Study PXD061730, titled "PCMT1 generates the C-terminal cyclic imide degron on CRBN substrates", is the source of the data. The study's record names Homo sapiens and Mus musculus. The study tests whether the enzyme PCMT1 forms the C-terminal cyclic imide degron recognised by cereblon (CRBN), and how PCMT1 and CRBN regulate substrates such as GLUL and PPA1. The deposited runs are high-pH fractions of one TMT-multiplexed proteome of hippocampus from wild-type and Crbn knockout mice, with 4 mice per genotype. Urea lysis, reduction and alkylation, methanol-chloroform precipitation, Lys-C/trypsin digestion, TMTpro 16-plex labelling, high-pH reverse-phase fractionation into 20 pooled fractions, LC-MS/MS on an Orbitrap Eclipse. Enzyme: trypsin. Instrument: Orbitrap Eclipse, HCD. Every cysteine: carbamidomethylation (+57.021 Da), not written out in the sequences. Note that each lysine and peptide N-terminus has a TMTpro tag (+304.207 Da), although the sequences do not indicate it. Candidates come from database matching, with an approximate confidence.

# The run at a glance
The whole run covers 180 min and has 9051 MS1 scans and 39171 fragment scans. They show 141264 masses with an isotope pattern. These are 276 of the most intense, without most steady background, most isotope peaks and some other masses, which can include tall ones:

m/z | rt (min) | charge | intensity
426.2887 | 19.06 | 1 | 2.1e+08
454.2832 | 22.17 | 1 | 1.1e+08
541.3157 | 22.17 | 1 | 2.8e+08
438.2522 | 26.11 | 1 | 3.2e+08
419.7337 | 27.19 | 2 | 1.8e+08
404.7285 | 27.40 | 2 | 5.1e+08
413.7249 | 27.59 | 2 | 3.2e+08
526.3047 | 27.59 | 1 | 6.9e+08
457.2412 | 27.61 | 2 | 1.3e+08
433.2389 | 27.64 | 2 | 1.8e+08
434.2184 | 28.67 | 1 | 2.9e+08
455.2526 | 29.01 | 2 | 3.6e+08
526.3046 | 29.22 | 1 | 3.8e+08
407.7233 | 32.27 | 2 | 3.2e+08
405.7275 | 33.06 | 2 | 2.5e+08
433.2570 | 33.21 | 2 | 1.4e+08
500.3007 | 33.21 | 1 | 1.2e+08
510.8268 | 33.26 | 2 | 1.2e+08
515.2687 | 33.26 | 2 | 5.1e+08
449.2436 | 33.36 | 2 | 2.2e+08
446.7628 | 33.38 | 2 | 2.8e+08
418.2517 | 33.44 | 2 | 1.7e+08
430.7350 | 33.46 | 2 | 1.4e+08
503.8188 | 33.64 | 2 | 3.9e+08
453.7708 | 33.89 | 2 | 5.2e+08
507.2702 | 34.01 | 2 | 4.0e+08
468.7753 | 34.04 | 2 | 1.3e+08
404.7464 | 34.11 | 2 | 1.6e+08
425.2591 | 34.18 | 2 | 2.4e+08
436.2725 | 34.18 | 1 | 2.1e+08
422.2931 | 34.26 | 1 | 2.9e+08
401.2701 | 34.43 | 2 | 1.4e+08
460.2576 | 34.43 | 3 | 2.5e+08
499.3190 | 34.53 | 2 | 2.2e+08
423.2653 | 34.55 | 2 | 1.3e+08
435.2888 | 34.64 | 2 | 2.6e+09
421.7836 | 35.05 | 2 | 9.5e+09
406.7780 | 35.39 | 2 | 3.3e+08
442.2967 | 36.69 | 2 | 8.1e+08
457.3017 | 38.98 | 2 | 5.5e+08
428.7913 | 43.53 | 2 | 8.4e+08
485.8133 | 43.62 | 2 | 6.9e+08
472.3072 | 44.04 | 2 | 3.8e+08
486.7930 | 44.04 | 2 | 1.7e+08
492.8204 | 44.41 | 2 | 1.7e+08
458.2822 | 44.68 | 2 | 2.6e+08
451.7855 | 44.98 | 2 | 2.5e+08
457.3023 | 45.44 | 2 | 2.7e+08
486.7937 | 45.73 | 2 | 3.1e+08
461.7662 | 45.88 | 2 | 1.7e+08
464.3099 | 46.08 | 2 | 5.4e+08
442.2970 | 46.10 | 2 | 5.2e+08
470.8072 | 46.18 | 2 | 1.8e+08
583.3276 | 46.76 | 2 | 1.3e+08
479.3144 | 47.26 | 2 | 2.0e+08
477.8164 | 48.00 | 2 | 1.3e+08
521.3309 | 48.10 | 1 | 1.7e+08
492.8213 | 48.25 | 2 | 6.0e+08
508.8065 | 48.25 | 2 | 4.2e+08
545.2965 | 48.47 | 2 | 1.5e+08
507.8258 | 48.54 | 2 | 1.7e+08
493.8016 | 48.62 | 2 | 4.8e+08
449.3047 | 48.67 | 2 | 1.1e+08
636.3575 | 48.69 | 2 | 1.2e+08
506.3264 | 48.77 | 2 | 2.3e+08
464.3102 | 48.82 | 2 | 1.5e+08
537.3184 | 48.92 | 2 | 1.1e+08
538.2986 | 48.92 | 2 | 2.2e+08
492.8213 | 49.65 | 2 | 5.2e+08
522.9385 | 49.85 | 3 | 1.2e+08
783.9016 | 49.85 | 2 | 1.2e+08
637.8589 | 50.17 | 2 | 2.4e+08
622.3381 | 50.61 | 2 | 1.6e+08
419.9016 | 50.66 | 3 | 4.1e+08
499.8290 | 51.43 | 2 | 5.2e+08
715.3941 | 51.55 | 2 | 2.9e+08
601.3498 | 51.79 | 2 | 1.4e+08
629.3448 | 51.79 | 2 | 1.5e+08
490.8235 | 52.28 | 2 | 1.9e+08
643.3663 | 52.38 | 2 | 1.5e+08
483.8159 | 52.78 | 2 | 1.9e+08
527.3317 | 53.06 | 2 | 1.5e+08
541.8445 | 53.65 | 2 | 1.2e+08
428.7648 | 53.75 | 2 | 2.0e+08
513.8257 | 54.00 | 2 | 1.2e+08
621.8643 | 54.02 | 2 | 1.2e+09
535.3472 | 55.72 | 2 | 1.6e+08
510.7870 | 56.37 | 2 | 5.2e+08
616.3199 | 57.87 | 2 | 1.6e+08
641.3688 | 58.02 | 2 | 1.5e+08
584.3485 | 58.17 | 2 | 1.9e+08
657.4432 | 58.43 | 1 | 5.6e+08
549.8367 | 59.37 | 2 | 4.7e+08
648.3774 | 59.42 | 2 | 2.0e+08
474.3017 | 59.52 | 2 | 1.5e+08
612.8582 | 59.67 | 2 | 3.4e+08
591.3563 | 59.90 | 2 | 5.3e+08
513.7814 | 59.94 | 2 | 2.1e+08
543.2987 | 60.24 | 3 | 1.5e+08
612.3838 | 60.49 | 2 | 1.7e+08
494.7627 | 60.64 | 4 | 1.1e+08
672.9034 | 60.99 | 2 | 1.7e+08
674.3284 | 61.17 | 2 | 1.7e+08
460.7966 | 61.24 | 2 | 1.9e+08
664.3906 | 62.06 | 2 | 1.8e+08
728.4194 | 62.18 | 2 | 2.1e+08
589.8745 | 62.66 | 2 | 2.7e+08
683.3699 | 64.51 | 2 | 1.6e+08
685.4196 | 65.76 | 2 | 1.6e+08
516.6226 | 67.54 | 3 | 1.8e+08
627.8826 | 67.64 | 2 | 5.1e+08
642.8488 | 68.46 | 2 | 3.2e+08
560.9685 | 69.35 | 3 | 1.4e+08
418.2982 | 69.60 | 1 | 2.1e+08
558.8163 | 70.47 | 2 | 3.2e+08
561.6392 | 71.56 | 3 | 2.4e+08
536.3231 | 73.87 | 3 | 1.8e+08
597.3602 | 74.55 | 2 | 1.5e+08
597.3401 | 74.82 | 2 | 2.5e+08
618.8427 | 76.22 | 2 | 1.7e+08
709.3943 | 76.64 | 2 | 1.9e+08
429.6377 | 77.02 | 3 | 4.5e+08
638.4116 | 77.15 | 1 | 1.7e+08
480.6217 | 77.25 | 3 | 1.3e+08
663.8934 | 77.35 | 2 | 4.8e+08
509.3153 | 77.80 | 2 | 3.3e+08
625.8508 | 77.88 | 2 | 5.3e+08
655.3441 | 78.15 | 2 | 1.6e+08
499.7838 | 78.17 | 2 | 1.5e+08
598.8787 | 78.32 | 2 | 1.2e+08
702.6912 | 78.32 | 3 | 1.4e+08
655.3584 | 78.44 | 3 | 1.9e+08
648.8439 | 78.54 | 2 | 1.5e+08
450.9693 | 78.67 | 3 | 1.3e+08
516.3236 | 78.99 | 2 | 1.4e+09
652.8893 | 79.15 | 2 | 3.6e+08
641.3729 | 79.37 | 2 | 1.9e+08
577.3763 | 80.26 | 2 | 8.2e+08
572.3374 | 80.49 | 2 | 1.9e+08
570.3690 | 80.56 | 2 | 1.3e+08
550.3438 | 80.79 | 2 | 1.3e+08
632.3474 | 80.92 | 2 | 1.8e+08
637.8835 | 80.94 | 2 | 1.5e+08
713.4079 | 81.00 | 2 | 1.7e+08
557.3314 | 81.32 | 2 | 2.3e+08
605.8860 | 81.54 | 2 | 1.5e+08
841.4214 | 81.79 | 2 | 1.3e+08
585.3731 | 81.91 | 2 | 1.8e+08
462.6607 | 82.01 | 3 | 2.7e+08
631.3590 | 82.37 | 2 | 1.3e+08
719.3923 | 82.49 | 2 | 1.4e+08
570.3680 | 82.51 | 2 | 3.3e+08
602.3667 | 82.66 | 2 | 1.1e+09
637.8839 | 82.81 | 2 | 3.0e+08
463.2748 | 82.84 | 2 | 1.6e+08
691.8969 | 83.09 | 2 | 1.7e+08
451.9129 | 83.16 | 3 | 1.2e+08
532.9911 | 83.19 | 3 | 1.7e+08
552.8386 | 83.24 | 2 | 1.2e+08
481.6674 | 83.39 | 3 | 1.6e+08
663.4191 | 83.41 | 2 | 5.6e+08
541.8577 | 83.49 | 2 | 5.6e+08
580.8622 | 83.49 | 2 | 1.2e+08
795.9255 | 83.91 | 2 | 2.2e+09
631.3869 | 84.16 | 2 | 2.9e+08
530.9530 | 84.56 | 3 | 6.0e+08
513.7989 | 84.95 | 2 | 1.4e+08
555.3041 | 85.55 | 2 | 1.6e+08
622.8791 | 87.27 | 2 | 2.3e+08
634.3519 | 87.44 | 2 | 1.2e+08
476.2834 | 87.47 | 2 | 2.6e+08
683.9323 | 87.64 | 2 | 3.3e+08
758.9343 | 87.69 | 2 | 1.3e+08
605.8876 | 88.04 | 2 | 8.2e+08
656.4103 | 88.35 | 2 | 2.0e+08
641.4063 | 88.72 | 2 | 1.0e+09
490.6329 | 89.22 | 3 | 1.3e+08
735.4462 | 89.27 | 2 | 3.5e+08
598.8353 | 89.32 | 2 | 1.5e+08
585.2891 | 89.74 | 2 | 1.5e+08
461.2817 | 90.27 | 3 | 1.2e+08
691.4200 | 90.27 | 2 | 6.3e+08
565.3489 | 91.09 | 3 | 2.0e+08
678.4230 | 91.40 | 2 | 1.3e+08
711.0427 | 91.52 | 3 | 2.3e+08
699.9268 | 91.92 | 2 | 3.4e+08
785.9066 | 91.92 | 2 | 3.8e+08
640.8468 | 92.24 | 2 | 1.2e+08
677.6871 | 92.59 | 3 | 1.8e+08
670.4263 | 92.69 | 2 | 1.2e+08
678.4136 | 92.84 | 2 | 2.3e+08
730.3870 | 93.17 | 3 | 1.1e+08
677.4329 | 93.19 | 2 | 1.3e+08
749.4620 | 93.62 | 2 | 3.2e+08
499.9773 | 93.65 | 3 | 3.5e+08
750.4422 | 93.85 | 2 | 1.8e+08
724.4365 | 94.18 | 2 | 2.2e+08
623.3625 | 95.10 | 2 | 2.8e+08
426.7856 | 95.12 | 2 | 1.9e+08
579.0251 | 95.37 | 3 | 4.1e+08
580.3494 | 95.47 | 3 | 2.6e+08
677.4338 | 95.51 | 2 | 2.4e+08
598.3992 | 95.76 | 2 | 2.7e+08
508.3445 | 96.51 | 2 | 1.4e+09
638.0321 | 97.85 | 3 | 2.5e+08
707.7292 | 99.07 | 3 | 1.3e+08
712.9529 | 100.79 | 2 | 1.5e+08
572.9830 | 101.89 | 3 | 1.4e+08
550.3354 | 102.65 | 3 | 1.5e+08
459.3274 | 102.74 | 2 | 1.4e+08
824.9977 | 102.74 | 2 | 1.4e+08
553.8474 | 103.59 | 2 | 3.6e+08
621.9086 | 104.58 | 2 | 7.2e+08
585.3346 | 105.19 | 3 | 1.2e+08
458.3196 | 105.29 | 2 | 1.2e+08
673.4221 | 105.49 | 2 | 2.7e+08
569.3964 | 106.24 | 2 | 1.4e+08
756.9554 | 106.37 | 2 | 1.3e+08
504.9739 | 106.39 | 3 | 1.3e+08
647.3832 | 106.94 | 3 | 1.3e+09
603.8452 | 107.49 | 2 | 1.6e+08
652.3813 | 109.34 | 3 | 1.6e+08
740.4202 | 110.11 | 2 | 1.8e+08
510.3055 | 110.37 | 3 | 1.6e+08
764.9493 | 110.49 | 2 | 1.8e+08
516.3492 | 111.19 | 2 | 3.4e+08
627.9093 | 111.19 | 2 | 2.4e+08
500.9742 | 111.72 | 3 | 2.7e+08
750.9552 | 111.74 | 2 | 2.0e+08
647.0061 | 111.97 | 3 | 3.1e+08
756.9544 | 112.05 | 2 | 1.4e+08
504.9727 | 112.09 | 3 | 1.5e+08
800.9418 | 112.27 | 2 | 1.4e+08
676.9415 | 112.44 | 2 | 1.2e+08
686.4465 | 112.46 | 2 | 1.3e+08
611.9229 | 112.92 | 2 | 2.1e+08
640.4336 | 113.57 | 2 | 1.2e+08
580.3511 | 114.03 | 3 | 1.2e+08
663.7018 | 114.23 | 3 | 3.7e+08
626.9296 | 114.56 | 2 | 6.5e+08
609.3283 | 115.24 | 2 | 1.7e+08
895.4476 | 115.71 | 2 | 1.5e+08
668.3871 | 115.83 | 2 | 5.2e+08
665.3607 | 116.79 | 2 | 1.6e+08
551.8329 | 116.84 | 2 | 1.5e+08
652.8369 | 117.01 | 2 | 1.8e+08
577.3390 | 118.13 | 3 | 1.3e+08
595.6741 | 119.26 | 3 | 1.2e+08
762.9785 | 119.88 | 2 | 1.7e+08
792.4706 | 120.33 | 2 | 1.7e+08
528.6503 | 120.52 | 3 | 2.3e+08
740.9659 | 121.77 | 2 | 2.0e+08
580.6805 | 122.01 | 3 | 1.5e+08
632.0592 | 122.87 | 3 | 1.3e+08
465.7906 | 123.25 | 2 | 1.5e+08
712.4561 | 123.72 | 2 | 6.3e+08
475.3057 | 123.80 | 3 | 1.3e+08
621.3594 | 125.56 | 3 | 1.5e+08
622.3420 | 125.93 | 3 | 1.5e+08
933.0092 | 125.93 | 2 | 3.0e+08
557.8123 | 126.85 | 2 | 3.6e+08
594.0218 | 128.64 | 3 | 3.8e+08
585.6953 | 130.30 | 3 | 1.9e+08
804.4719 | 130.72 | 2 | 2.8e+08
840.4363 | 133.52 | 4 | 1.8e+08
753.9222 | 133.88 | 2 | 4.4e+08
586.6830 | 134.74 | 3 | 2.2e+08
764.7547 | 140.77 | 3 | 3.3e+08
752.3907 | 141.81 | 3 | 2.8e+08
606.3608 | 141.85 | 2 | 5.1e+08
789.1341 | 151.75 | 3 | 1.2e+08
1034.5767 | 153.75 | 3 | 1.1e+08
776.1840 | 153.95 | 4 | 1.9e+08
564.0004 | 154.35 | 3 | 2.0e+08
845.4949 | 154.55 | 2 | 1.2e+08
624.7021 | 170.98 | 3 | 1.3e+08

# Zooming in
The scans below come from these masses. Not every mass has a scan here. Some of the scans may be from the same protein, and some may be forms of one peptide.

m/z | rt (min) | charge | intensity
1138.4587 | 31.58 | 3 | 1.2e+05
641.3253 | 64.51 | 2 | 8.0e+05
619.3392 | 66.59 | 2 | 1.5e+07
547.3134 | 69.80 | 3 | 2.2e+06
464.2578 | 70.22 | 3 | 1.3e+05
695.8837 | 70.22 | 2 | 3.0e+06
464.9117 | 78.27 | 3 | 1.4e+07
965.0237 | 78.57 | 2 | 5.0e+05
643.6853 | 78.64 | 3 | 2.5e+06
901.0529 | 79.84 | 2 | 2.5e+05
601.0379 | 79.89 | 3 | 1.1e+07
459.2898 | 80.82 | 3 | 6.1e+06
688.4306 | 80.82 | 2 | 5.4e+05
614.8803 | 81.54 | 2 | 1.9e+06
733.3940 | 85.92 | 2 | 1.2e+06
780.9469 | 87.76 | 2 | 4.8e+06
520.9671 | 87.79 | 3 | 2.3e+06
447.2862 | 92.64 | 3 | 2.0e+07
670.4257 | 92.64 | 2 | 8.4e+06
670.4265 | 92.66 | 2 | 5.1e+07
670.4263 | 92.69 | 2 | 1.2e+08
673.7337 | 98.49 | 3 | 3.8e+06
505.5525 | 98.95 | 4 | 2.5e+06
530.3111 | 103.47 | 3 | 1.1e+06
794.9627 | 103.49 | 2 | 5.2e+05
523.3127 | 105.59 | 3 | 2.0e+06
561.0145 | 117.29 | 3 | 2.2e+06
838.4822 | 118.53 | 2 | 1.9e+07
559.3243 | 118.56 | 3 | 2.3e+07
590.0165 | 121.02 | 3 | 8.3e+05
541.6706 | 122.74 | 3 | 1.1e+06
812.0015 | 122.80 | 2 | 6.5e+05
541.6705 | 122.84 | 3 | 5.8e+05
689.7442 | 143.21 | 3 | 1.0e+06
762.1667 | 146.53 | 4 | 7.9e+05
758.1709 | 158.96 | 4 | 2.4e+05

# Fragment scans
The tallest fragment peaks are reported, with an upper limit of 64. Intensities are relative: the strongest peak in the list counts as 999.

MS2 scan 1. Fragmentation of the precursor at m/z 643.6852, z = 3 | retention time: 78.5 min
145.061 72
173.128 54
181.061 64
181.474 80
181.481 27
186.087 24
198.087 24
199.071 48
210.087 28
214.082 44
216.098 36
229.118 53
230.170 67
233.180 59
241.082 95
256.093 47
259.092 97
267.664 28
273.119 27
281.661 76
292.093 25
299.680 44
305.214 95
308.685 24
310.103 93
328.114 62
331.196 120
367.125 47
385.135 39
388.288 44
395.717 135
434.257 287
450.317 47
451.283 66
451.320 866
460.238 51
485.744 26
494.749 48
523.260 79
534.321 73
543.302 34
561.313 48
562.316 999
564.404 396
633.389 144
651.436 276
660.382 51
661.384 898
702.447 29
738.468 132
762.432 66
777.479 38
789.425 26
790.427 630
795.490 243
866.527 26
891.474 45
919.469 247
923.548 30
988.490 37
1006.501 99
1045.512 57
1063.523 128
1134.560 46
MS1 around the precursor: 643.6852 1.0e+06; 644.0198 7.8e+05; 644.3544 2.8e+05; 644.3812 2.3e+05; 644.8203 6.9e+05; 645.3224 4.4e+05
ID: EQVEESGAGSSLK
Probability: 0.99
From: Golgb1 protein (Golgb1, B2RWW2)
Fragment assignments: 451.320 y1+, 564.404 y2+, 651.436 y3+, 738.468 y4+, 795.490 y5+, 866.527 y6+, 923.548 y7+, 434.257 b1+, 562.316 b2+, 661.384 b3+, 790.427 b4+, 919.469 b5+, 1006.501 b6+, 1063.523 b7+, 1134.560 b8+, 777.479 y5-H2O+, 561.313 y9-H2O++, 988.490 b6-H2O+, 1045.512 b7-H2O+, 534.321 a2+, 633.389 a3+, 762.432 a4+, 891.474 a5+, 145.061 internal-SG, 186.087 internal-GAG, 198.087 internal-SGA-H2O, 216.098 internal-SGA, 229.118 internal-VE, 241.082 internal-EE-H2O, 259.092 internal-EE, 273.119 internal-SGAG, 305.214 cleaved tag

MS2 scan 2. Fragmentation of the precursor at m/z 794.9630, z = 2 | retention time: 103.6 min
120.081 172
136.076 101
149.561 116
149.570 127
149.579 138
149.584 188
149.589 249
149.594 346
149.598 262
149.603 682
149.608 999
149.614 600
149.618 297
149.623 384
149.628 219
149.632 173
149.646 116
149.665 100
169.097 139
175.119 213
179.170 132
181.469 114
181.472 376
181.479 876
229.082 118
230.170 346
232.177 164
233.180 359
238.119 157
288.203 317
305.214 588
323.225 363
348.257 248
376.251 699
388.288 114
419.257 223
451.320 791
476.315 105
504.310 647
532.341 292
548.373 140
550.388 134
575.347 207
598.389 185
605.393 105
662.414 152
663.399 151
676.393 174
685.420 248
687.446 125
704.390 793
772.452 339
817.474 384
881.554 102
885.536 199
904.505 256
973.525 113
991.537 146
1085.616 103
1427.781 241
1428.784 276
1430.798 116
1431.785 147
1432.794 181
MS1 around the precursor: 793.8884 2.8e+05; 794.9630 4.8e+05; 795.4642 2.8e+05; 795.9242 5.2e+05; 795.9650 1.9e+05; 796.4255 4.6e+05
ID: AQAELSSFK
Probability: 0.99
From: Golgb1 protein (Golgb1, B2RWW2)
Fragment assignments: 451.320 y1+, 598.389 y2+, 685.420 y3+, 772.452 y4+, 885.536 y5+, 1085.616 y7+, 376.251 b1+, 504.310 b2+, 575.347 b3+, 704.390 b4+, 817.474 b5+, 904.505 b6+, 991.537 b7+, 973.525 b7-H2O+, 348.257 a1+, 476.315 a2+, 676.393 a4+, 120.081 F immonium, 305.214 cleaved tag

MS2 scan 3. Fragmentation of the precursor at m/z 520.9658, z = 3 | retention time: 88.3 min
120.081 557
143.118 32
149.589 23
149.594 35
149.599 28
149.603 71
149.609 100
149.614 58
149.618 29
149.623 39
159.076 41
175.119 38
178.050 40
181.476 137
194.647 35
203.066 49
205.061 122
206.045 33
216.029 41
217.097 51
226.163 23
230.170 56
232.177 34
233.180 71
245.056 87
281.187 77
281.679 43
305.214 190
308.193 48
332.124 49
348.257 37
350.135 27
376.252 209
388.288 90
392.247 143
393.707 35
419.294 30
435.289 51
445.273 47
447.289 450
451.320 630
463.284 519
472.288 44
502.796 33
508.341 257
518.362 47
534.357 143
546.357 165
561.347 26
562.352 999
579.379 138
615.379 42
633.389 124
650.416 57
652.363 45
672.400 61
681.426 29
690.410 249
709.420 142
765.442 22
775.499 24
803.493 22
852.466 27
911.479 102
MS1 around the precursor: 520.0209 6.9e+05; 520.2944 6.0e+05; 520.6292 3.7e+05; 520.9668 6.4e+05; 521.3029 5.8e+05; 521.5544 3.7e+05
ID: SAVFSDAQK
Probability: 0.99
From: Chromosome alignment-maintaining phosphoprotein 1 (Champ1, Q8K327)
Fragment assignments: 451.320 y1+, 226.163 y1++, 579.379 y2+, 650.416 y3+, 765.442 y4+, 852.466 y5+, 392.247 b1+, 463.284 b2+, 562.352 b3+, 709.420 b4+, 911.479 b6+, 281.679 y2-NH3++, 633.389 y3-NH3+, 445.273 b2-H2O+, 435.289 a2+, 534.357 a3+, 681.426 a4+, 203.066 internal-SD, 332.124 internal-FSD-H2O, 350.135 internal-FSD, 120.081 F immonium, 305.214 cleaved tag

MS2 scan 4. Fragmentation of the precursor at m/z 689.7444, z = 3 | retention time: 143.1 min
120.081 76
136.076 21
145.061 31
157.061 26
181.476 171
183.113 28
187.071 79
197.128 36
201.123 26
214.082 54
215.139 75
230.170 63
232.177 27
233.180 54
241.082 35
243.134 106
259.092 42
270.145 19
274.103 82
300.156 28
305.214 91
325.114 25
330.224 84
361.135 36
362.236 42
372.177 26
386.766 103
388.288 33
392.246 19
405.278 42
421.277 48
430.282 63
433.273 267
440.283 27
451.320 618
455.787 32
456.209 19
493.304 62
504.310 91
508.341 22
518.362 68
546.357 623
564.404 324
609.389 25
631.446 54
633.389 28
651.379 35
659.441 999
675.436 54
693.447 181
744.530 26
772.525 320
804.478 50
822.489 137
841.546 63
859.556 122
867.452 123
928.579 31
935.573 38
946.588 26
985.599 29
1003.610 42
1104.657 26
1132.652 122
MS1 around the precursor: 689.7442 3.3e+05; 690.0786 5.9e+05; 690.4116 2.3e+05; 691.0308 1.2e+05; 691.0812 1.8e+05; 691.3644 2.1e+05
ID: GALLLSSGELEELK
Probability: 0.99
From: Golgb1 protein (Golgb1, B2RWW2)
Fragment assignments: 451.320 y1+, 564.404 y2+, 693.447 y3+, 822.489 y4+, 935.573 y5+, 362.236 b1+, 433.273 b2+, 546.357 b3+, 659.441 b4+, 772.525 b5+, 859.556 b6+, 946.588 b7+, 1003.610 b8+, 1132.652 b9+, 675.436 y3-H2O+, 804.478 y4-H2O+, 841.546 b6-H2O+, 928.579 b7-H2O+, 985.599 b8-H2O+, 405.278 a2+, 518.362 a3+, 631.446 a4+, 744.530 a5+, 1104.657 a9+, 145.061 internal-SG, 183.113 internal-LS-H2O, 187.071 internal-GE, 201.123 internal-LS, 215.139 internal-EL-CO, 241.082 internal-EE-H2O, 243.134 internal-EL, 259.092 internal-EE, 274.103 internal-SGE, 300.156 internal-GEL, 361.135 internal-SSGE, 372.177 internal-ELE, 305.214 cleaved tag

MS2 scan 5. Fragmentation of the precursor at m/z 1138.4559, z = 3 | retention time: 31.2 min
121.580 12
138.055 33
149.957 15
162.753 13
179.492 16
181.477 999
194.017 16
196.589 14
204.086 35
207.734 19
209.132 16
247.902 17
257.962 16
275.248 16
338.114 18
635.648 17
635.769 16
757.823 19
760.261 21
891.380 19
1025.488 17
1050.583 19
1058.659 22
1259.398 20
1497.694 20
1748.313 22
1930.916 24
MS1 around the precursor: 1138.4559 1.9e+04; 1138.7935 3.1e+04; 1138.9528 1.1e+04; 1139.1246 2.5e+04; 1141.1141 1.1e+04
ID: no reliable match

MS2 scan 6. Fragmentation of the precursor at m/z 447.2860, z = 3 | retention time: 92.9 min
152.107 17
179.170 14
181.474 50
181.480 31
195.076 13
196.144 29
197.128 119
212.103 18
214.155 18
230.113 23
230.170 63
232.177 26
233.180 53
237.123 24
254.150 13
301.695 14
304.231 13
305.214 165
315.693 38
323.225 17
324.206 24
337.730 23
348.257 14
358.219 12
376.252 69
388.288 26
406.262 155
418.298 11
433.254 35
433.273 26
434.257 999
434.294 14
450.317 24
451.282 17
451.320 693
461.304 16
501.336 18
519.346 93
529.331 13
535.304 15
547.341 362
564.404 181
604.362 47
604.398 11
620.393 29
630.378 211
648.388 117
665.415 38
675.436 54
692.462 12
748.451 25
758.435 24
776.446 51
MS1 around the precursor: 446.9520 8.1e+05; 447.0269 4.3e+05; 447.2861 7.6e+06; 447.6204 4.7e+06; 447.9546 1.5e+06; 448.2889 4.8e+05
ID: ETLAGLK
Probability: 0.95
From: Proliferation marker protein Ki-67 (Mki67, E9PVX6)
Fragment assignments: 451.320 y1+, 564.404 y2+, 692.462 y4+, 434.257 b1+, 535.304 b2+, 648.388 b3+, 776.446 b5+, 434.294 y1-NH3+, 604.398 y3-NH3+, 675.436 y4-NH3+, 630.378 b3-H2O+, 758.435 b5-H2O+, 406.262 a1+, 620.393 a3+, 748.451 a5+, 305.214 cleaved tag

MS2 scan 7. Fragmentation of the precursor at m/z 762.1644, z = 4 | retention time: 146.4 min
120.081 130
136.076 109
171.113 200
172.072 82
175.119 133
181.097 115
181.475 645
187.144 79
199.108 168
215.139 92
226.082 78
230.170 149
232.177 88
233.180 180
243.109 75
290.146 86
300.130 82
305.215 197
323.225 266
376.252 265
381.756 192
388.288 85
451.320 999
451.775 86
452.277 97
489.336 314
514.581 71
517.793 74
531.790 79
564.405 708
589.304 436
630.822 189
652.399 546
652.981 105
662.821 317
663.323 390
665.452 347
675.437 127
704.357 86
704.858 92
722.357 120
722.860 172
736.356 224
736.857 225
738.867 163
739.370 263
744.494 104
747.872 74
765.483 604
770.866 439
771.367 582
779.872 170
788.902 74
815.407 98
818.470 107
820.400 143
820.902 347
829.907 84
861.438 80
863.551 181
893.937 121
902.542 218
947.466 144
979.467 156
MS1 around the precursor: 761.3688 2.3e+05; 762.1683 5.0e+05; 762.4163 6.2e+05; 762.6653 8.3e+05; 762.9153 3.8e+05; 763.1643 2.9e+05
ID: AIYIHCDM[+15.9949]FSVQNGLLTPTLK
Probability: 0.99
From: Long-chain-fatty-acid--CoA ligase 6 (Acsl6, Q91WC3)
Fragment assignments: 451.320 y1+, 564.405 y2+, 665.452 y3+, 381.756 y4++, 863.551 y5+, 376.252 b1+, 489.336 b2+, 652.399 b3+, 765.483 b4+, 902.542 b5+, 451.775 b5++, 531.790 b6++, 589.304 b7++, 662.821 b8++, 736.356 b9++, 779.872 b10++, 744.494 y4-H2O+, 770.866 b10-H2O++, 820.400 b11-H2O++, 171.113 internal-GL, 172.072 internal-NG, 181.097 internal-TP-H2O, 187.144 internal-LT-CO, 199.108 internal-TP, 215.139 internal-LT, 243.109 internal-QN, 300.130 internal-QNG, 120.081 F immonium, 136.076 Y immonium, 305.215 cleaved tag, 452.277 b5++ 13C, 663.323 b8++ 13C, 736.857 b9++ 13C, 771.367 b10-H2O++ 13C

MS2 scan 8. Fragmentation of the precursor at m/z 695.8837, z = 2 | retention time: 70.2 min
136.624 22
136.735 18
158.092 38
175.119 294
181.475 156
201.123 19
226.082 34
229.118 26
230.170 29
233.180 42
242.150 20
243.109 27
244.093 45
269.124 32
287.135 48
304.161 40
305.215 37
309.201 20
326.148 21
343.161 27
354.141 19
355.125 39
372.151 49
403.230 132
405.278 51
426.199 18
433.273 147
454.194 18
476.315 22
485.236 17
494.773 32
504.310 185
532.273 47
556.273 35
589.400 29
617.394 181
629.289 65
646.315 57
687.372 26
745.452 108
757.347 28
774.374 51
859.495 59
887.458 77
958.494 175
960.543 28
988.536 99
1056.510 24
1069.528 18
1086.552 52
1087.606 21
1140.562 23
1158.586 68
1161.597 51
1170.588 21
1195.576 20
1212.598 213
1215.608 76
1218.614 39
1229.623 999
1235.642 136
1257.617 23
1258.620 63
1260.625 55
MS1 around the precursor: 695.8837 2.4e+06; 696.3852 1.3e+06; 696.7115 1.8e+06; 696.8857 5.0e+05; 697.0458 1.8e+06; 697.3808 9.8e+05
ID: QALQNEVER
Probability: 0.99
From: Microtubule cross-linking factor 1 (Mtcl1, Q3UHU5)
Fragment assignments: 175.119 y1+, 304.161 y2+, 403.230 y3+, 532.273 y4+, 646.315 y5+, 774.374 y6+, 887.458 y7+, 958.494 y8+, 433.273 b1+, 504.310 b2+, 617.394 b3+, 745.452 b4+, 859.495 b5+, 988.536 b6+, 1087.606 b7+, 158.092 y1-NH3+, 287.135 y2-NH3+, 629.289 y5-NH3+, 757.347 y6-NH3+, 405.278 a1+, 476.315 a2+, 589.400 a3+, 960.543 a6+, 687.372 prec-NH3++, 201.123 internal-EV-CO, 226.082 internal-NE-H2O, 229.118 internal-EV, 242.150 internal-LQ, 243.109 internal-QN, 244.093 internal-NE, 343.161 internal-NEV, 354.141 internal-QNE-H2O, 372.151 internal-QNE, 485.236 internal-LQNE, 305.215 cleaved tag

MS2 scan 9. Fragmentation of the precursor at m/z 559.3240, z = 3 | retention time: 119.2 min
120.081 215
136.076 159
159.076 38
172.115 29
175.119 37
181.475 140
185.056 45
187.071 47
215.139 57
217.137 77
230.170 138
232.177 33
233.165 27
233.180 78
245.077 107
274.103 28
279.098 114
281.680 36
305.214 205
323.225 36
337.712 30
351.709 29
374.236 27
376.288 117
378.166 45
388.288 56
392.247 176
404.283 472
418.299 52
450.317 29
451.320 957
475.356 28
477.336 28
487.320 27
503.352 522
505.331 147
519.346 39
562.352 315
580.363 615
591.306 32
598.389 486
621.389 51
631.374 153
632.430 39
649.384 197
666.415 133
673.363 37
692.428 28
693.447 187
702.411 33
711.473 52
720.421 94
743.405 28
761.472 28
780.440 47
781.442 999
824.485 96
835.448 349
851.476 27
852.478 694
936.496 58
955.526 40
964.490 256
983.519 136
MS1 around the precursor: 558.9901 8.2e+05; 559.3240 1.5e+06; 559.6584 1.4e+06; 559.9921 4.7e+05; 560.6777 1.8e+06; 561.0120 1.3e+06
ID: VVYDAMIEK
Probability: 0.99
From: Receptor-type tyrosine-protein phosphatase zeta (Ptprz1, B9EKR1)
Fragment assignments: 451.320 y1+, 580.363 y2+, 693.447 y3+, 824.485 y4+, 404.283 b1+, 503.352 b2+, 666.415 b3+, 781.442 b4+, 852.478 b5+, 983.519 b6+, 562.352 y2-H2O+, 281.680 y2-H2O++, 376.288 a1+, 475.356 a2+, 955.526 a6+, 159.076 internal-DA-CO, 187.071 internal-DA, 279.098 internal-YD, 378.166 internal-VYD, 136.076 Y immonium, 305.214 cleaved tag

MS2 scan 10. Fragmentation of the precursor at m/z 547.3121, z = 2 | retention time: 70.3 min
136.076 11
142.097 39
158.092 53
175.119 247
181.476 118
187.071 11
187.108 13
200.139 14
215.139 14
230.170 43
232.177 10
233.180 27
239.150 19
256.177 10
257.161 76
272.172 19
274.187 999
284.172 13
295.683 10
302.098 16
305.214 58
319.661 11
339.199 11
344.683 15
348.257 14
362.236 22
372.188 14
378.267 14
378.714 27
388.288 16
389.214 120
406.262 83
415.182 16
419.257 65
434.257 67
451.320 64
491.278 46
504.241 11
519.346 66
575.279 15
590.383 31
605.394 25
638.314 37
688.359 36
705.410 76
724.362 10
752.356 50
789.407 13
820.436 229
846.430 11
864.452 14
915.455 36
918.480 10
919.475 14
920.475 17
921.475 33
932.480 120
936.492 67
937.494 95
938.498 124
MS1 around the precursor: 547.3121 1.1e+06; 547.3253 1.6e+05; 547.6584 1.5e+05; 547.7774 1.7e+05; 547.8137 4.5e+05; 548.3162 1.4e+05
ID: TLADDVR
Probability: 0.99
From: Protein diaphanous homolog 2 (DIAPH2, O60879, Homo sapiens)
Fragment assignments: 175.119 y1+, 274.187 y2+, 389.214 y3+, 504.241 y4+, 575.279 y5+, 688.359 y6+, 344.683 y6++, 406.262 b1+, 519.346 b2+, 590.383 b3+, 705.410 b4+, 820.436 b5+, 158.092 y1-NH3+, 256.177 y2-H2O+, 257.161 y2-NH3+, 372.188 y3-NH3+, 378.267 a1+, 187.071 internal-AD, 302.098 internal-ADD, 415.182 internal-LADD, 305.214 cleaved tag

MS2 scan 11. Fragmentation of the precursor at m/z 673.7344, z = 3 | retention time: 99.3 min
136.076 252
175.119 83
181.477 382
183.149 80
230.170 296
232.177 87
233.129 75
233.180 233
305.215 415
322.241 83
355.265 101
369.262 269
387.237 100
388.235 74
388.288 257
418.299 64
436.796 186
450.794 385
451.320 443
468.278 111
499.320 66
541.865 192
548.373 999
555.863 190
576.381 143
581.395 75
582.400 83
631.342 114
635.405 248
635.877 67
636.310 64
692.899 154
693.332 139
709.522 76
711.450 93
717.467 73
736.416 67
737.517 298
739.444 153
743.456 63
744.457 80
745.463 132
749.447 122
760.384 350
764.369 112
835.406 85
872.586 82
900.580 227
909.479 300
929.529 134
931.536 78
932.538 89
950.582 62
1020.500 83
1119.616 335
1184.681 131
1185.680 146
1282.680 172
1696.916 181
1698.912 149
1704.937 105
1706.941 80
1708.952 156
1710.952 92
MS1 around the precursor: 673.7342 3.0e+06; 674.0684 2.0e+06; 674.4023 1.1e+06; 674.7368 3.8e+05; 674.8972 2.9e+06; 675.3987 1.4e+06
ID: KYPICNSPK
Probability: 0.99
From: Receptor-type tyrosine-protein phosphatase zeta (Ptprz1, B9EKR1)
Fragment assignments: 451.320 y1+, 548.373 y2+, 635.405 y3+, 749.447 y4+, 909.479 y5+, 1119.616 y7+, 1282.680 y8+, 737.517 b1+, 369.262 b1++, 900.580 b2+, 450.794 b2++, 499.320 b3++, 555.863 b4++, 635.877 b5++, 692.899 b6++, 736.416 b7++, 709.522 a1+, 872.586 a2+, 136.076 Y immonium, 305.215 cleaved tag

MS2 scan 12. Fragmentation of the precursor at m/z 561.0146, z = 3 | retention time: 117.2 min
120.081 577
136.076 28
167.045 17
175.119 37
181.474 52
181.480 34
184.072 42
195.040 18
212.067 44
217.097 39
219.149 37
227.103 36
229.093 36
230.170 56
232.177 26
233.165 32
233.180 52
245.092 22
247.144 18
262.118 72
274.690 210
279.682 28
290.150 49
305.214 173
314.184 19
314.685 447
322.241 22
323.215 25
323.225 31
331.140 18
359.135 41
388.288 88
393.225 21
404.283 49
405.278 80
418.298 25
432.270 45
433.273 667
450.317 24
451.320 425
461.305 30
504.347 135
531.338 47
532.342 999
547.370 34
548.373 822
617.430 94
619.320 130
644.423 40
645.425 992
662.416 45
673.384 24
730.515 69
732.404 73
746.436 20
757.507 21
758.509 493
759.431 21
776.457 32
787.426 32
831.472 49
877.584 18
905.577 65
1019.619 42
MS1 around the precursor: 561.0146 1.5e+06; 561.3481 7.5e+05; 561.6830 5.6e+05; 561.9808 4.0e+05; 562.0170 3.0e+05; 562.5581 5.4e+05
ID: QVLLFNNPK
Probability: 0.99
From: Phosphatidylinositide phosphatase SAC2 (Inpp5f, Q8CDA1)
Fragment assignments: 451.320 y1+, 548.373 y2+, 274.690 y2++, 662.416 y3+, 776.457 y4+, 433.273 b1+, 532.342 b2+, 645.425 b3+, 758.509 b4+, 905.577 b5+, 1019.619 b6+, 759.431 y4-NH3+, 405.278 a1+, 504.347 a2+, 617.430 a3+, 730.515 a4+, 877.584 a5+, 229.093 internal-NN, 262.118 internal-FN, 120.081 F immonium, 305.214 cleaved tag

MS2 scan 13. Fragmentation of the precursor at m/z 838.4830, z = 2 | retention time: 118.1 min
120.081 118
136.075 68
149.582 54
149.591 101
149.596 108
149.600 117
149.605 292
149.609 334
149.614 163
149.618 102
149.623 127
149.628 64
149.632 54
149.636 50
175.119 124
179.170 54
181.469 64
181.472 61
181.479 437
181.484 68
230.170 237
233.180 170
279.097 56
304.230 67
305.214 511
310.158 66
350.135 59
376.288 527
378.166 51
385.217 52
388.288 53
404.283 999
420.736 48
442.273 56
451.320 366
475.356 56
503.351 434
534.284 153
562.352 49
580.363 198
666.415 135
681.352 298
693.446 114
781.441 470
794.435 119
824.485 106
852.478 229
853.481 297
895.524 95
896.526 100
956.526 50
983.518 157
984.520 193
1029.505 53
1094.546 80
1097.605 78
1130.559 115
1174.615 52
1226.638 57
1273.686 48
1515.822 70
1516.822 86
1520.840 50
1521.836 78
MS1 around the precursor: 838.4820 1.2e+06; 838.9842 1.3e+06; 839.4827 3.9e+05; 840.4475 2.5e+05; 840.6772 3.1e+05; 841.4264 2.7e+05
The same neutral mass as scan 9, at another charge. The peaks in common include that scan's b3+, b4+, b5+, b6+, y1+, y2+, y3+ and y4+.
ID: VVYDAMIEK
Probability: 0.99
From: Receptor-type tyrosine-protein phosphatase zeta (Ptprz1, B9EKR1)
Fragment assignments: 451.320 y1+, 580.363 y2+, 693.446 y3+, 824.485 y4+, 895.524 y5+, 404.283 b1+, 503.351 b2+, 666.415 b3+, 781.441 b4+, 852.478 b5+, 983.518 b6+, 562.352 y2-H2O+, 376.288 a1+, 475.356 a2+, 279.097 internal-YD, 350.135 internal-YDA, 378.166 internal-VYD, 136.075 Y immonium, 305.214 cleaved tag, 896.526 y5+ 13C, 984.520 b6+ 13C

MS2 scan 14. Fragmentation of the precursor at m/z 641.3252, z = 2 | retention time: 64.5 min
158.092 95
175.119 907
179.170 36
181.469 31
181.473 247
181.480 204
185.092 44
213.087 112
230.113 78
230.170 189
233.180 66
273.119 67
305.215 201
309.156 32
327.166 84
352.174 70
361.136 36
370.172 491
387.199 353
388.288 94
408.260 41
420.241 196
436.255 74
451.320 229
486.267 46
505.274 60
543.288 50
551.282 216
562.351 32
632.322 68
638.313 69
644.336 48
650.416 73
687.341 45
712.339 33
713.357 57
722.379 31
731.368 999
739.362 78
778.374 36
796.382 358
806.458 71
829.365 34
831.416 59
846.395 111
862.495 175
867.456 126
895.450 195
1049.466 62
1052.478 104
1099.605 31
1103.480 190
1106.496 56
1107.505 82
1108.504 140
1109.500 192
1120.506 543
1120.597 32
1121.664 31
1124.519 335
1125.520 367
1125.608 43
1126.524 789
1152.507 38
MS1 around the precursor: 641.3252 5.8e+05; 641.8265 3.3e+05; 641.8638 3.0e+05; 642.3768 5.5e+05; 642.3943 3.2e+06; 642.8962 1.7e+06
ID: MDSTGVPDR
Probability: 0.99
From: Adenylate cyclase type 5 (Adcy5, P84309) (or a close relative)
Fragment assignments: 175.119 y1+, 387.199 y3+, 486.267 y4+, 543.288 y5+, 644.336 y6+, 731.368 y7+, 846.395 y8+, 436.255 b1+, 551.282 b2+, 638.313 b3+, 739.362 b4+, 796.382 b5+, 895.450 b6+, 158.092 y1-NH3+, 273.119 y2-NH3+, 370.172 y3-NH3+, 713.357 y7-H2O+, 829.365 y8-NH3+, 778.374 b5-H2O+, 408.260 a1+, 867.456 a6+, 632.322 prec-H2O++, 185.092 internal-PD-CO, 213.087 internal-PD, 361.136 internal-DSTG, 305.215 cleaved tag

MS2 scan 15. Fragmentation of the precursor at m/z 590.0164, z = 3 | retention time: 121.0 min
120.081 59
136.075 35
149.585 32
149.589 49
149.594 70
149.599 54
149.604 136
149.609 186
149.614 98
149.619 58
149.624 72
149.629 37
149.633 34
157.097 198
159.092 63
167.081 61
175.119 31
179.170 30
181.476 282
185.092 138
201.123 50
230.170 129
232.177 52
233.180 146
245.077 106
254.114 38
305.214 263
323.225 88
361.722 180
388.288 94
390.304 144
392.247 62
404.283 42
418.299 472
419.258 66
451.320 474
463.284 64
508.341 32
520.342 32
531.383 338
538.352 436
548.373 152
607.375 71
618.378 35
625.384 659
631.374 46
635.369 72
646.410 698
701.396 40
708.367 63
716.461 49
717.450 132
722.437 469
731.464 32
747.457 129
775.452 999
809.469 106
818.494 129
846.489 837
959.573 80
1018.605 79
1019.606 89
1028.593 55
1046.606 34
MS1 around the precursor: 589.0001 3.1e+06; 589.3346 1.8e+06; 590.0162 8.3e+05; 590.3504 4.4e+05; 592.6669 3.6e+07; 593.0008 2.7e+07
ID: LLDEALSPSSK
Probability: 0.99
From: Chromosome alignment-maintaining phosphoprotein 1 (Champ1, Q8K327)
Fragment assignments: 451.320 y1+, 538.352 y2+, 625.384 y3+, 722.437 y4+, 361.722 y4++, 809.469 y5+, 418.299 b1+, 531.383 b2+, 646.410 b3+, 775.452 b4+, 846.489 b5+, 959.573 b6+, 1046.606 b7+, 520.342 y2-H2O+, 607.375 y3-H2O+, 1028.593 b7-H2O+, 390.304 a1+, 747.457 a4+, 818.494 a5+, 1018.605 a7+, 157.097 internal-SP-CO, 167.081 internal-SP-H2O, 185.092 internal-SP, 201.123 internal-LS, 245.077 internal-DE, 305.214 cleaved tag, 1019.606 a7+ 13C

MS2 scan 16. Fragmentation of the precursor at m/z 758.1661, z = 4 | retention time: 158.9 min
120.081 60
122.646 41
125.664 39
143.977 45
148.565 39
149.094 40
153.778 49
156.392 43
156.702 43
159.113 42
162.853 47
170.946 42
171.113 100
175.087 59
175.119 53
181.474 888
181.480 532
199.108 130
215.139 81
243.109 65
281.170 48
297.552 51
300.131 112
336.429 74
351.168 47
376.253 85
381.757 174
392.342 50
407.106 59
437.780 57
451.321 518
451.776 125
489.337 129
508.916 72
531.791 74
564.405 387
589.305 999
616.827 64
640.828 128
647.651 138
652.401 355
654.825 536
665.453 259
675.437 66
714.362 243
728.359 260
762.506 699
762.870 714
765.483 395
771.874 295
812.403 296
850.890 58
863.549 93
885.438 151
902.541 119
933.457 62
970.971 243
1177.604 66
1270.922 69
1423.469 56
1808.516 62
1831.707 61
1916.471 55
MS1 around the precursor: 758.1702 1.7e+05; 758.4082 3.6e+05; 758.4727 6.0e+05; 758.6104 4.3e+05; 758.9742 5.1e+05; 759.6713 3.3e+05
Compared with scan 7, this peptide measures about 15.99 Da lighter. Shared peaks include that scan's b5++, b6++, b7++, y1+, y2+, y3+, y4++ and y5+. Shifted by that mass, divided by the ion's charge: that scan's b8++ to 654.825, b9++ to 728.359, b10++ to 771.874.
ID: AIYIHCDMFSVQNGLLTPTLK
Probability: 0.99
From: Long-chain-fatty-acid--CoA ligase 6 (Acsl6, Q91WC3)
Fragment assignments: 451.321 y1+, 564.405 y2+, 665.453 y3+, 762.506 y4+, 381.757 y4++, 863.549 y5+, 376.253 b1+, 489.337 b2+, 652.401 b3+, 765.483 b4+, 902.541 b5+, 451.776 b5++, 531.791 b6++, 1177.604 b7+, 589.305 b7++, 654.825 b8++, 728.359 b9++, 771.874 b10++, 885.438 b12++, 970.971 b14++, 762.870 b10-H2O++, 812.403 b11-H2O++, 933.457 b13-H2O++, 171.113 internal-GL, 199.108 internal-TP, 215.139 internal-LT, 243.109 internal-QN, 300.131 internal-QNG, 407.106 internal-CDM, 120.081 F immonium

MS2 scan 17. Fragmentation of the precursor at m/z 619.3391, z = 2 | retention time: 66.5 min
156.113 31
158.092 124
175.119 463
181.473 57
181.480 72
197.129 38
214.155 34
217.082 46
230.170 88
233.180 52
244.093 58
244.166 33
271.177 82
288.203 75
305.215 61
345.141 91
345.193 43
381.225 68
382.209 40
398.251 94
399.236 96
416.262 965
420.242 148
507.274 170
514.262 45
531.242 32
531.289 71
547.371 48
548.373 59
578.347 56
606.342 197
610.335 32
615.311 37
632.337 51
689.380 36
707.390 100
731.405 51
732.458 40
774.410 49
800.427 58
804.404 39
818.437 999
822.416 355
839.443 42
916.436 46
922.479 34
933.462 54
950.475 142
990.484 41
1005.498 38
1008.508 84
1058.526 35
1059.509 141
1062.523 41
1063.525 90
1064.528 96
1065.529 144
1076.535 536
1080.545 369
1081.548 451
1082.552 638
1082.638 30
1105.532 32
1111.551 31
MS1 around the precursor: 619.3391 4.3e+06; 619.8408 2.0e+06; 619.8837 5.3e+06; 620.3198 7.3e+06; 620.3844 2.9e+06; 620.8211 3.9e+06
ID: DSVTN[+0.9840]QIR
Probability: 0.99
From: Receptor-type tyrosine-protein phosphatase zeta (Ptprz1, B9EKR1)
Fragment assignments: 175.119 y1+, 288.203 y2+, 416.262 y3+, 531.289 y4+, 632.337 y5+, 731.405 y6+, 818.437 y7+, 420.242 b1+, 507.274 b2+, 606.342 b3+, 707.390 b4+, 822.416 b5+, 950.475 b6+, 158.092 y1-NH3+, 271.177 y2-NH3+, 398.251 y3-H2O+, 399.236 y3-NH3+, 514.262 y4-NH3+, 615.311 y5-NH3+, 800.427 y7-H2O+, 689.380 b4-H2O+, 804.404 b5-H2O+, 578.347 a3+, 922.479 a6+, 610.335 prec-H2O++, 217.082 internal-TN[+0.9840], 244.093 internal-N[+0.9840]Q, 345.141 internal-TN[+0.9840]Q, 305.215 cleaved tag

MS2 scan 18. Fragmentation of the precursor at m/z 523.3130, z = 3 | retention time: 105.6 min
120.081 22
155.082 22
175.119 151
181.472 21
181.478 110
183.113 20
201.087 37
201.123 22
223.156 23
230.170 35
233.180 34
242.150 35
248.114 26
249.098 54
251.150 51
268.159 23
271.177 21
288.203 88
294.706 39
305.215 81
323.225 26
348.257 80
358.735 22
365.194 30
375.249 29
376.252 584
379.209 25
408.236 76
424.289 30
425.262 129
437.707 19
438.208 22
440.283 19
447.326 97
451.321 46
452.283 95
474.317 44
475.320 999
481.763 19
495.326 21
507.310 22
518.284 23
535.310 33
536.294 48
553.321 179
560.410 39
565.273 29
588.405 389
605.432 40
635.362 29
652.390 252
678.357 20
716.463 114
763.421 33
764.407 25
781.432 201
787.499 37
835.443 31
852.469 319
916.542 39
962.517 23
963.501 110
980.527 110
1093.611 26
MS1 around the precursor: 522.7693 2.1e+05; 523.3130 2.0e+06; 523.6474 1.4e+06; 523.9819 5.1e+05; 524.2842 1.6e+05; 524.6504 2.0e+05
ID: AVLQAEVQHLR
Probability: 0.99
From: Signal-induced proliferation-associated 1-like protein 2 (Sipa1l2, Q80TE4)
Fragment assignments: 175.119 y1+, 288.203 y2+, 425.262 y3+, 553.321 y4+, 652.390 y5+, 781.432 y6+, 852.469 y7+, 980.527 y8+, 1093.611 y9+, 376.252 b1+, 475.320 b2+, 588.405 b3+, 716.463 b4+, 787.499 b5+, 916.542 b6+, 271.177 y2-NH3+, 408.236 y3-NH3+, 535.310 y4-H2O+, 536.294 y4-NH3+, 635.362 y5-NH3+, 763.421 y6-H2O+, 764.407 y6-NH3+, 835.443 y7-NH3+, 962.517 y8-H2O+, 963.501 y8-NH3+, 481.763 y8-H2O++, 348.257 a1+, 447.326 a2+, 560.410 a3+, 201.087 internal-AE, 223.156 internal-HL-CO, 242.150 internal-LQ, 251.150 internal-HL, 365.194 internal-VQH, 379.209 internal-QHL, 305.215 cleaved tag

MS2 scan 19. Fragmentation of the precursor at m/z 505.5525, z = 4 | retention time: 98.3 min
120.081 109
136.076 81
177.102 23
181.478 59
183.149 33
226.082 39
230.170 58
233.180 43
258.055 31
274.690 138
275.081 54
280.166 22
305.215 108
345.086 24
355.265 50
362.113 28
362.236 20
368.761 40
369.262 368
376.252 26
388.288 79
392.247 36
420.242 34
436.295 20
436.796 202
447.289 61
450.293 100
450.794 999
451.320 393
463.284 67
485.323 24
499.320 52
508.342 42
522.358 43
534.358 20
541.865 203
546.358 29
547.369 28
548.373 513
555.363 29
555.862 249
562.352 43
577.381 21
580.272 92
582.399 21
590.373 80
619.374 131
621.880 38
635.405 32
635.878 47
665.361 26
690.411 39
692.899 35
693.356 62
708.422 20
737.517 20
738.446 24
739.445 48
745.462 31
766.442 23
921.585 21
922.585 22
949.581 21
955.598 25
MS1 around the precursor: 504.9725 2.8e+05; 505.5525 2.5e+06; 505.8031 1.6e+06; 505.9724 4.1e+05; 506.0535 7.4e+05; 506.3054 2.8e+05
The same neutral mass as scan 11, in a different charge state. The peaks in common include that scan's b2++, b3++, b4++, b5++, b6++, y1+, y2+ and y3+.
ID: KYPICNSPK
Probability: 0.99
From: Receptor-type tyrosine-protein phosphatase zeta (Ptprz1, B9EKR1)
Fragment assignments: 451.320 y1+, 548.373 y2+, 274.690 y2++, 635.405 y3+, 737.517 b1+, 369.262 b1++, 450.794 b2++, 499.320 b3++, 555.862 b4++, 635.878 b5++, 692.899 b6++, 275.081 internal-CN, 362.113 internal-CNS, 136.076 Y immonium, 305.215 cleaved tag

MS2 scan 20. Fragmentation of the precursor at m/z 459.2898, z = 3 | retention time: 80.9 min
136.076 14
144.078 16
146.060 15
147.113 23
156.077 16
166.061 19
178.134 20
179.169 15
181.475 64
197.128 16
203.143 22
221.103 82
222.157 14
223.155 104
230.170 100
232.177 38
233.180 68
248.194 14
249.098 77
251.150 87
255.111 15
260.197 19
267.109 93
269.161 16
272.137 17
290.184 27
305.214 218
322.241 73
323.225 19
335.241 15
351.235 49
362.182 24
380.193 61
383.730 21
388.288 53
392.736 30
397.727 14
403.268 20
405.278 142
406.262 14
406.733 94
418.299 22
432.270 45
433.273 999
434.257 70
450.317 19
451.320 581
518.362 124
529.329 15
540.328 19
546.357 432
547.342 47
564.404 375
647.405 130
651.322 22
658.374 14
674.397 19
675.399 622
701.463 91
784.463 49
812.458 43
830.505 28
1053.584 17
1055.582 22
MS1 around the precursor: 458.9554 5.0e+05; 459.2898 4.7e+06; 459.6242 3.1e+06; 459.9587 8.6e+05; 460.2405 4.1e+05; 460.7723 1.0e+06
ID: AGLEHLK
Probability: 0.95
From: Golgb1 protein (Golgb1, B2RWW2)
Fragment assignments: 451.320 y1+, 564.404 y2+, 701.463 y3+, 351.235 y3++, 830.505 y4+, 433.273 b2+, 546.357 b3+, 675.399 b4+, 812.458 b5+, 406.733 b5++, 397.727 b5-H2O++, 405.278 a2+, 518.362 a3+, 647.405 a4+, 784.463 a5+, 223.155 internal-HL-CO, 249.098 internal-EH-H2O, 251.150 internal-HL, 267.109 internal-EH, 362.182 internal-LEH-H2O, 380.193 internal-LEH, 305.214 cleaved tag

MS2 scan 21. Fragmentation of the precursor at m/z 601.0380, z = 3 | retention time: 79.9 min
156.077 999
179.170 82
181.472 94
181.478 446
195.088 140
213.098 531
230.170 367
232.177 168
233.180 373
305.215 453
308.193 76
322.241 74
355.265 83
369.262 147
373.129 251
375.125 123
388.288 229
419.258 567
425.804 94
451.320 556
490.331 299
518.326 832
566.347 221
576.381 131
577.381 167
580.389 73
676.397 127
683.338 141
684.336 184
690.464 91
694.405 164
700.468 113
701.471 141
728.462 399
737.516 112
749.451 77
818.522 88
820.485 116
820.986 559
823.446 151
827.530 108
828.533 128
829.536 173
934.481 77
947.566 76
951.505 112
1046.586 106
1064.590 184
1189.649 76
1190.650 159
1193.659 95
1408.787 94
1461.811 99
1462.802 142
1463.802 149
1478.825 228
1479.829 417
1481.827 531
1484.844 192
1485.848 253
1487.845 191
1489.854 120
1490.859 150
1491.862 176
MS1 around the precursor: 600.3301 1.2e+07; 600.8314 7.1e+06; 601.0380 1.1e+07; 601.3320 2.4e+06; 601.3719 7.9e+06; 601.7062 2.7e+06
ID: KLQEQDK
Probability: 0.85
Other possibilities: other (0.15)
Fragment assignments: 451.320 y1+, 566.347 y2+, 694.405 y3+, 823.446 y4+, 951.505 y5+, 1064.590 y6+, 737.516 b1+, 369.262 b1++, 425.804 b2++, 676.397 y3-H2O+, 934.481 y5-NH3+, 1046.586 y6-H2O+, 305.215 cleaved tag

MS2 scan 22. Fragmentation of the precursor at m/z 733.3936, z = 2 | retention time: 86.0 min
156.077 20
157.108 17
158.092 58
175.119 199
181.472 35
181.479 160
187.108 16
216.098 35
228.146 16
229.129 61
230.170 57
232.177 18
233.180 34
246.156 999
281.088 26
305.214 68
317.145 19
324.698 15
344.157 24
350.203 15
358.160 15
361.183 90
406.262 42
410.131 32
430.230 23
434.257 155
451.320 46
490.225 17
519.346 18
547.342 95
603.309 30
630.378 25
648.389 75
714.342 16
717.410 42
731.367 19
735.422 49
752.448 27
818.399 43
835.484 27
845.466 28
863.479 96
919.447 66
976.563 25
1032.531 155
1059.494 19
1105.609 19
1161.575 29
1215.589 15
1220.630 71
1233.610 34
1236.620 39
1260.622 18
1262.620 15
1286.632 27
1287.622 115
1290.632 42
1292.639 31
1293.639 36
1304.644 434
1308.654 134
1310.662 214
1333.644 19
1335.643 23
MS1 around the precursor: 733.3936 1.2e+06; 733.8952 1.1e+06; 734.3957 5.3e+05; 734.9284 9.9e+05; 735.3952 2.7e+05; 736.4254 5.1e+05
ID: ELTSQLEDAR
Probability: 0.99
From: Golgb1 protein (Golgb1, B2RWW2)
Fragment assignments: 175.119 y1+, 246.156 y2+, 361.183 y3+, 490.225 y4+, 603.309 y5+, 731.367 y6+, 818.399 y7+, 919.447 y8+, 1032.531 y9+, 434.257 b1+, 547.342 b2+, 648.389 b3+, 735.422 b4+, 863.479 b5+, 976.563 b6+, 1105.609 b7+, 1220.630 b8+, 157.108 y1-H2O+, 158.092 y1-NH3+, 228.146 y2-H2O+, 229.129 y2-NH3+, 344.157 y3-NH3+, 714.342 y6-NH3+, 630.378 b3-H2O+, 717.410 b4-H2O+, 845.466 b5-H2O+, 406.262 a1+, 519.346 a2+, 835.484 a5+, 216.098 internal-SQ, 317.145 internal-TSQ, 358.160 internal-LED, 430.230 internal-LTSQ, 305.214 cleaved tag

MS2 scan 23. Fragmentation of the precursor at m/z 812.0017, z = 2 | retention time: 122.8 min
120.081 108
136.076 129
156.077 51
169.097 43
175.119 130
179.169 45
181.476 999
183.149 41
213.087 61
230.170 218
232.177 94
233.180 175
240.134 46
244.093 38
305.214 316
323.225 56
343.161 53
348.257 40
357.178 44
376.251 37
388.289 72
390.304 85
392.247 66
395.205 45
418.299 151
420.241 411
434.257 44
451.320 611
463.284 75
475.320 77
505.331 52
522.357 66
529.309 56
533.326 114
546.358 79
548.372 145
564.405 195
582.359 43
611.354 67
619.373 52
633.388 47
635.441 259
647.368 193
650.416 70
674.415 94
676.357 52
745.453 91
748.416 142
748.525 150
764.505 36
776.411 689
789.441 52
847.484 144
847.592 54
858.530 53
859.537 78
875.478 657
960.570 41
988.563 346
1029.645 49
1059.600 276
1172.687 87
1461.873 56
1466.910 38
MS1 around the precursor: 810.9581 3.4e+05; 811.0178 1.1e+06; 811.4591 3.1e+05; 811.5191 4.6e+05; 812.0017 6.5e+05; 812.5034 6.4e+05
ID: DLNEVIAIK
Probability: 0.99
From: Golgb1 protein (Golgb1, B2RWW2)
Fragment assignments: 451.320 y1+, 564.405 y2+, 635.441 y3+, 748.525 y4+, 847.592 y5+, 420.241 b1+, 533.326 b2+, 647.368 b3+, 776.411 b4+, 875.478 b5+, 988.563 b6+, 1059.600 b7+, 1172.687 b8+, 392.247 a1+, 505.331 a2+, 619.373 a3+, 748.416 a4+, 847.484 a5+, 960.570 a6+, 244.093 internal-NE, 343.161 internal-NEV, 357.178 internal-LNE, 305.214 cleaved tag

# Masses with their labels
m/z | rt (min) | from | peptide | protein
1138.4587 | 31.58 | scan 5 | unlabelled | -
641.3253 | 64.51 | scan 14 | MDSTGVPDR | Adcy5 (or a close relative)
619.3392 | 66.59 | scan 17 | DSVTN[+0.9840]QIR | Ptprz1
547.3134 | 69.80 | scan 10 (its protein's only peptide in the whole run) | TLADDVR | DIAPH2 (rests on one peptide)
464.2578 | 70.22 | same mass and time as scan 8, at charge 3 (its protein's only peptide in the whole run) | QALQNEVER | Mtcl1 (rests on one peptide)
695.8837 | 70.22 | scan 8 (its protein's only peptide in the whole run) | QALQNEVER | Mtcl1 (rests on one peptide)
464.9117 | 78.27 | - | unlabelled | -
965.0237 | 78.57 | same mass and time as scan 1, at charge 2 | EQVEESGAGSSLK | Golgb1
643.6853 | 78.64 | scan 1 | EQVEESGAGSSLK | Golgb1
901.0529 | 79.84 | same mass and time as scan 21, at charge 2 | KLQEQDK | -
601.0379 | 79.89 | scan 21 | KLQEQDK | -
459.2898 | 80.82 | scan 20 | AGLEHLK | Golgb1
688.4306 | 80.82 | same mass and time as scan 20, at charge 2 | AGLEHLK | Golgb1
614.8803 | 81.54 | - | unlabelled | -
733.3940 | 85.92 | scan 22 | ELTSQLEDAR | Golgb1
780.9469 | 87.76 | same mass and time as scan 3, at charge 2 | SAVFSDAQK | Champ1
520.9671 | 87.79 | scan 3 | SAVFSDAQK | Champ1
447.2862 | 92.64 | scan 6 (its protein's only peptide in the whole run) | ETLAGLK | Mki67 (rests on one peptide)
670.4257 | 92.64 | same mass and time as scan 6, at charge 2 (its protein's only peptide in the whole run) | ETLAGLK | Mki67 (rests on one peptide)
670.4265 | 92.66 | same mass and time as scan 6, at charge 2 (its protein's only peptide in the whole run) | ETLAGLK | Mki67 (rests on one peptide)
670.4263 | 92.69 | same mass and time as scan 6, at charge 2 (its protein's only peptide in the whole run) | ETLAGLK | Mki67 (rests on one peptide)
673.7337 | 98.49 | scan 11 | KYPICNSPK | Ptprz1
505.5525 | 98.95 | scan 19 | KYPICNSPK | Ptprz1
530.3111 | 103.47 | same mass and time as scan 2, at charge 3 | AQAELSSFK | Golgb1
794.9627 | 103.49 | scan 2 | AQAELSSFK | Golgb1
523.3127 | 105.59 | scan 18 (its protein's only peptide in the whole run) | AVLQAEVQHLR | Sipa1l2 (rests on one peptide)
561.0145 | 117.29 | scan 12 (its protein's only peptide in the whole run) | QVLLFNNPK | Inpp5f (rests on one peptide)
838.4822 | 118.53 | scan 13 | VVYDAMIEK | Ptprz1
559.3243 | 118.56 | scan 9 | VVYDAMIEK | Ptprz1
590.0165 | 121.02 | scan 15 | LLDEALSPSSK | Champ1
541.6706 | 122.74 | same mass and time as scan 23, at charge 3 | DLNEVIAIK | Golgb1
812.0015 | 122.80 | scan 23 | DLNEVIAIK | Golgb1
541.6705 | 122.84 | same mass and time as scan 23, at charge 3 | DLNEVIAIK | Golgb1
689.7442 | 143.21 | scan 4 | GALLLSSGELEELK | Golgb1
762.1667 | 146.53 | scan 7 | AIYIHCDM[+15.9949]FSVQNGLLTPTLK | Acsl6
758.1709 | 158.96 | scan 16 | AIYIHCDMFSVQNGLLTPTLK | Acsl6

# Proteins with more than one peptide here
- Scans 1, 2, 4, 20, 22 and 23: 6 peptides of Golgb1 protein (Golgb1, B2RWW2). These scans cover residues 493-506, 948-960, 1371-1377, 2061-2069, 2276-2285 and 2527-2535 of its 3238 residues.
- Scans 3 and 15: 2 peptides of Chromosome alignment-maintaining phosphoprotein 1 (Champ1, Q8K327). These scans cover residues 556-564 and 597-607 of its 802 residues.
- Scans 9, 11, 13, 17 and 19: 3 peptides of Receptor-type tyrosine-protein phosphatase zeta (Ptprz1, B9EKR1). These scans cover residues 52-60, 337-345 and 448-455 of its 2312 residues.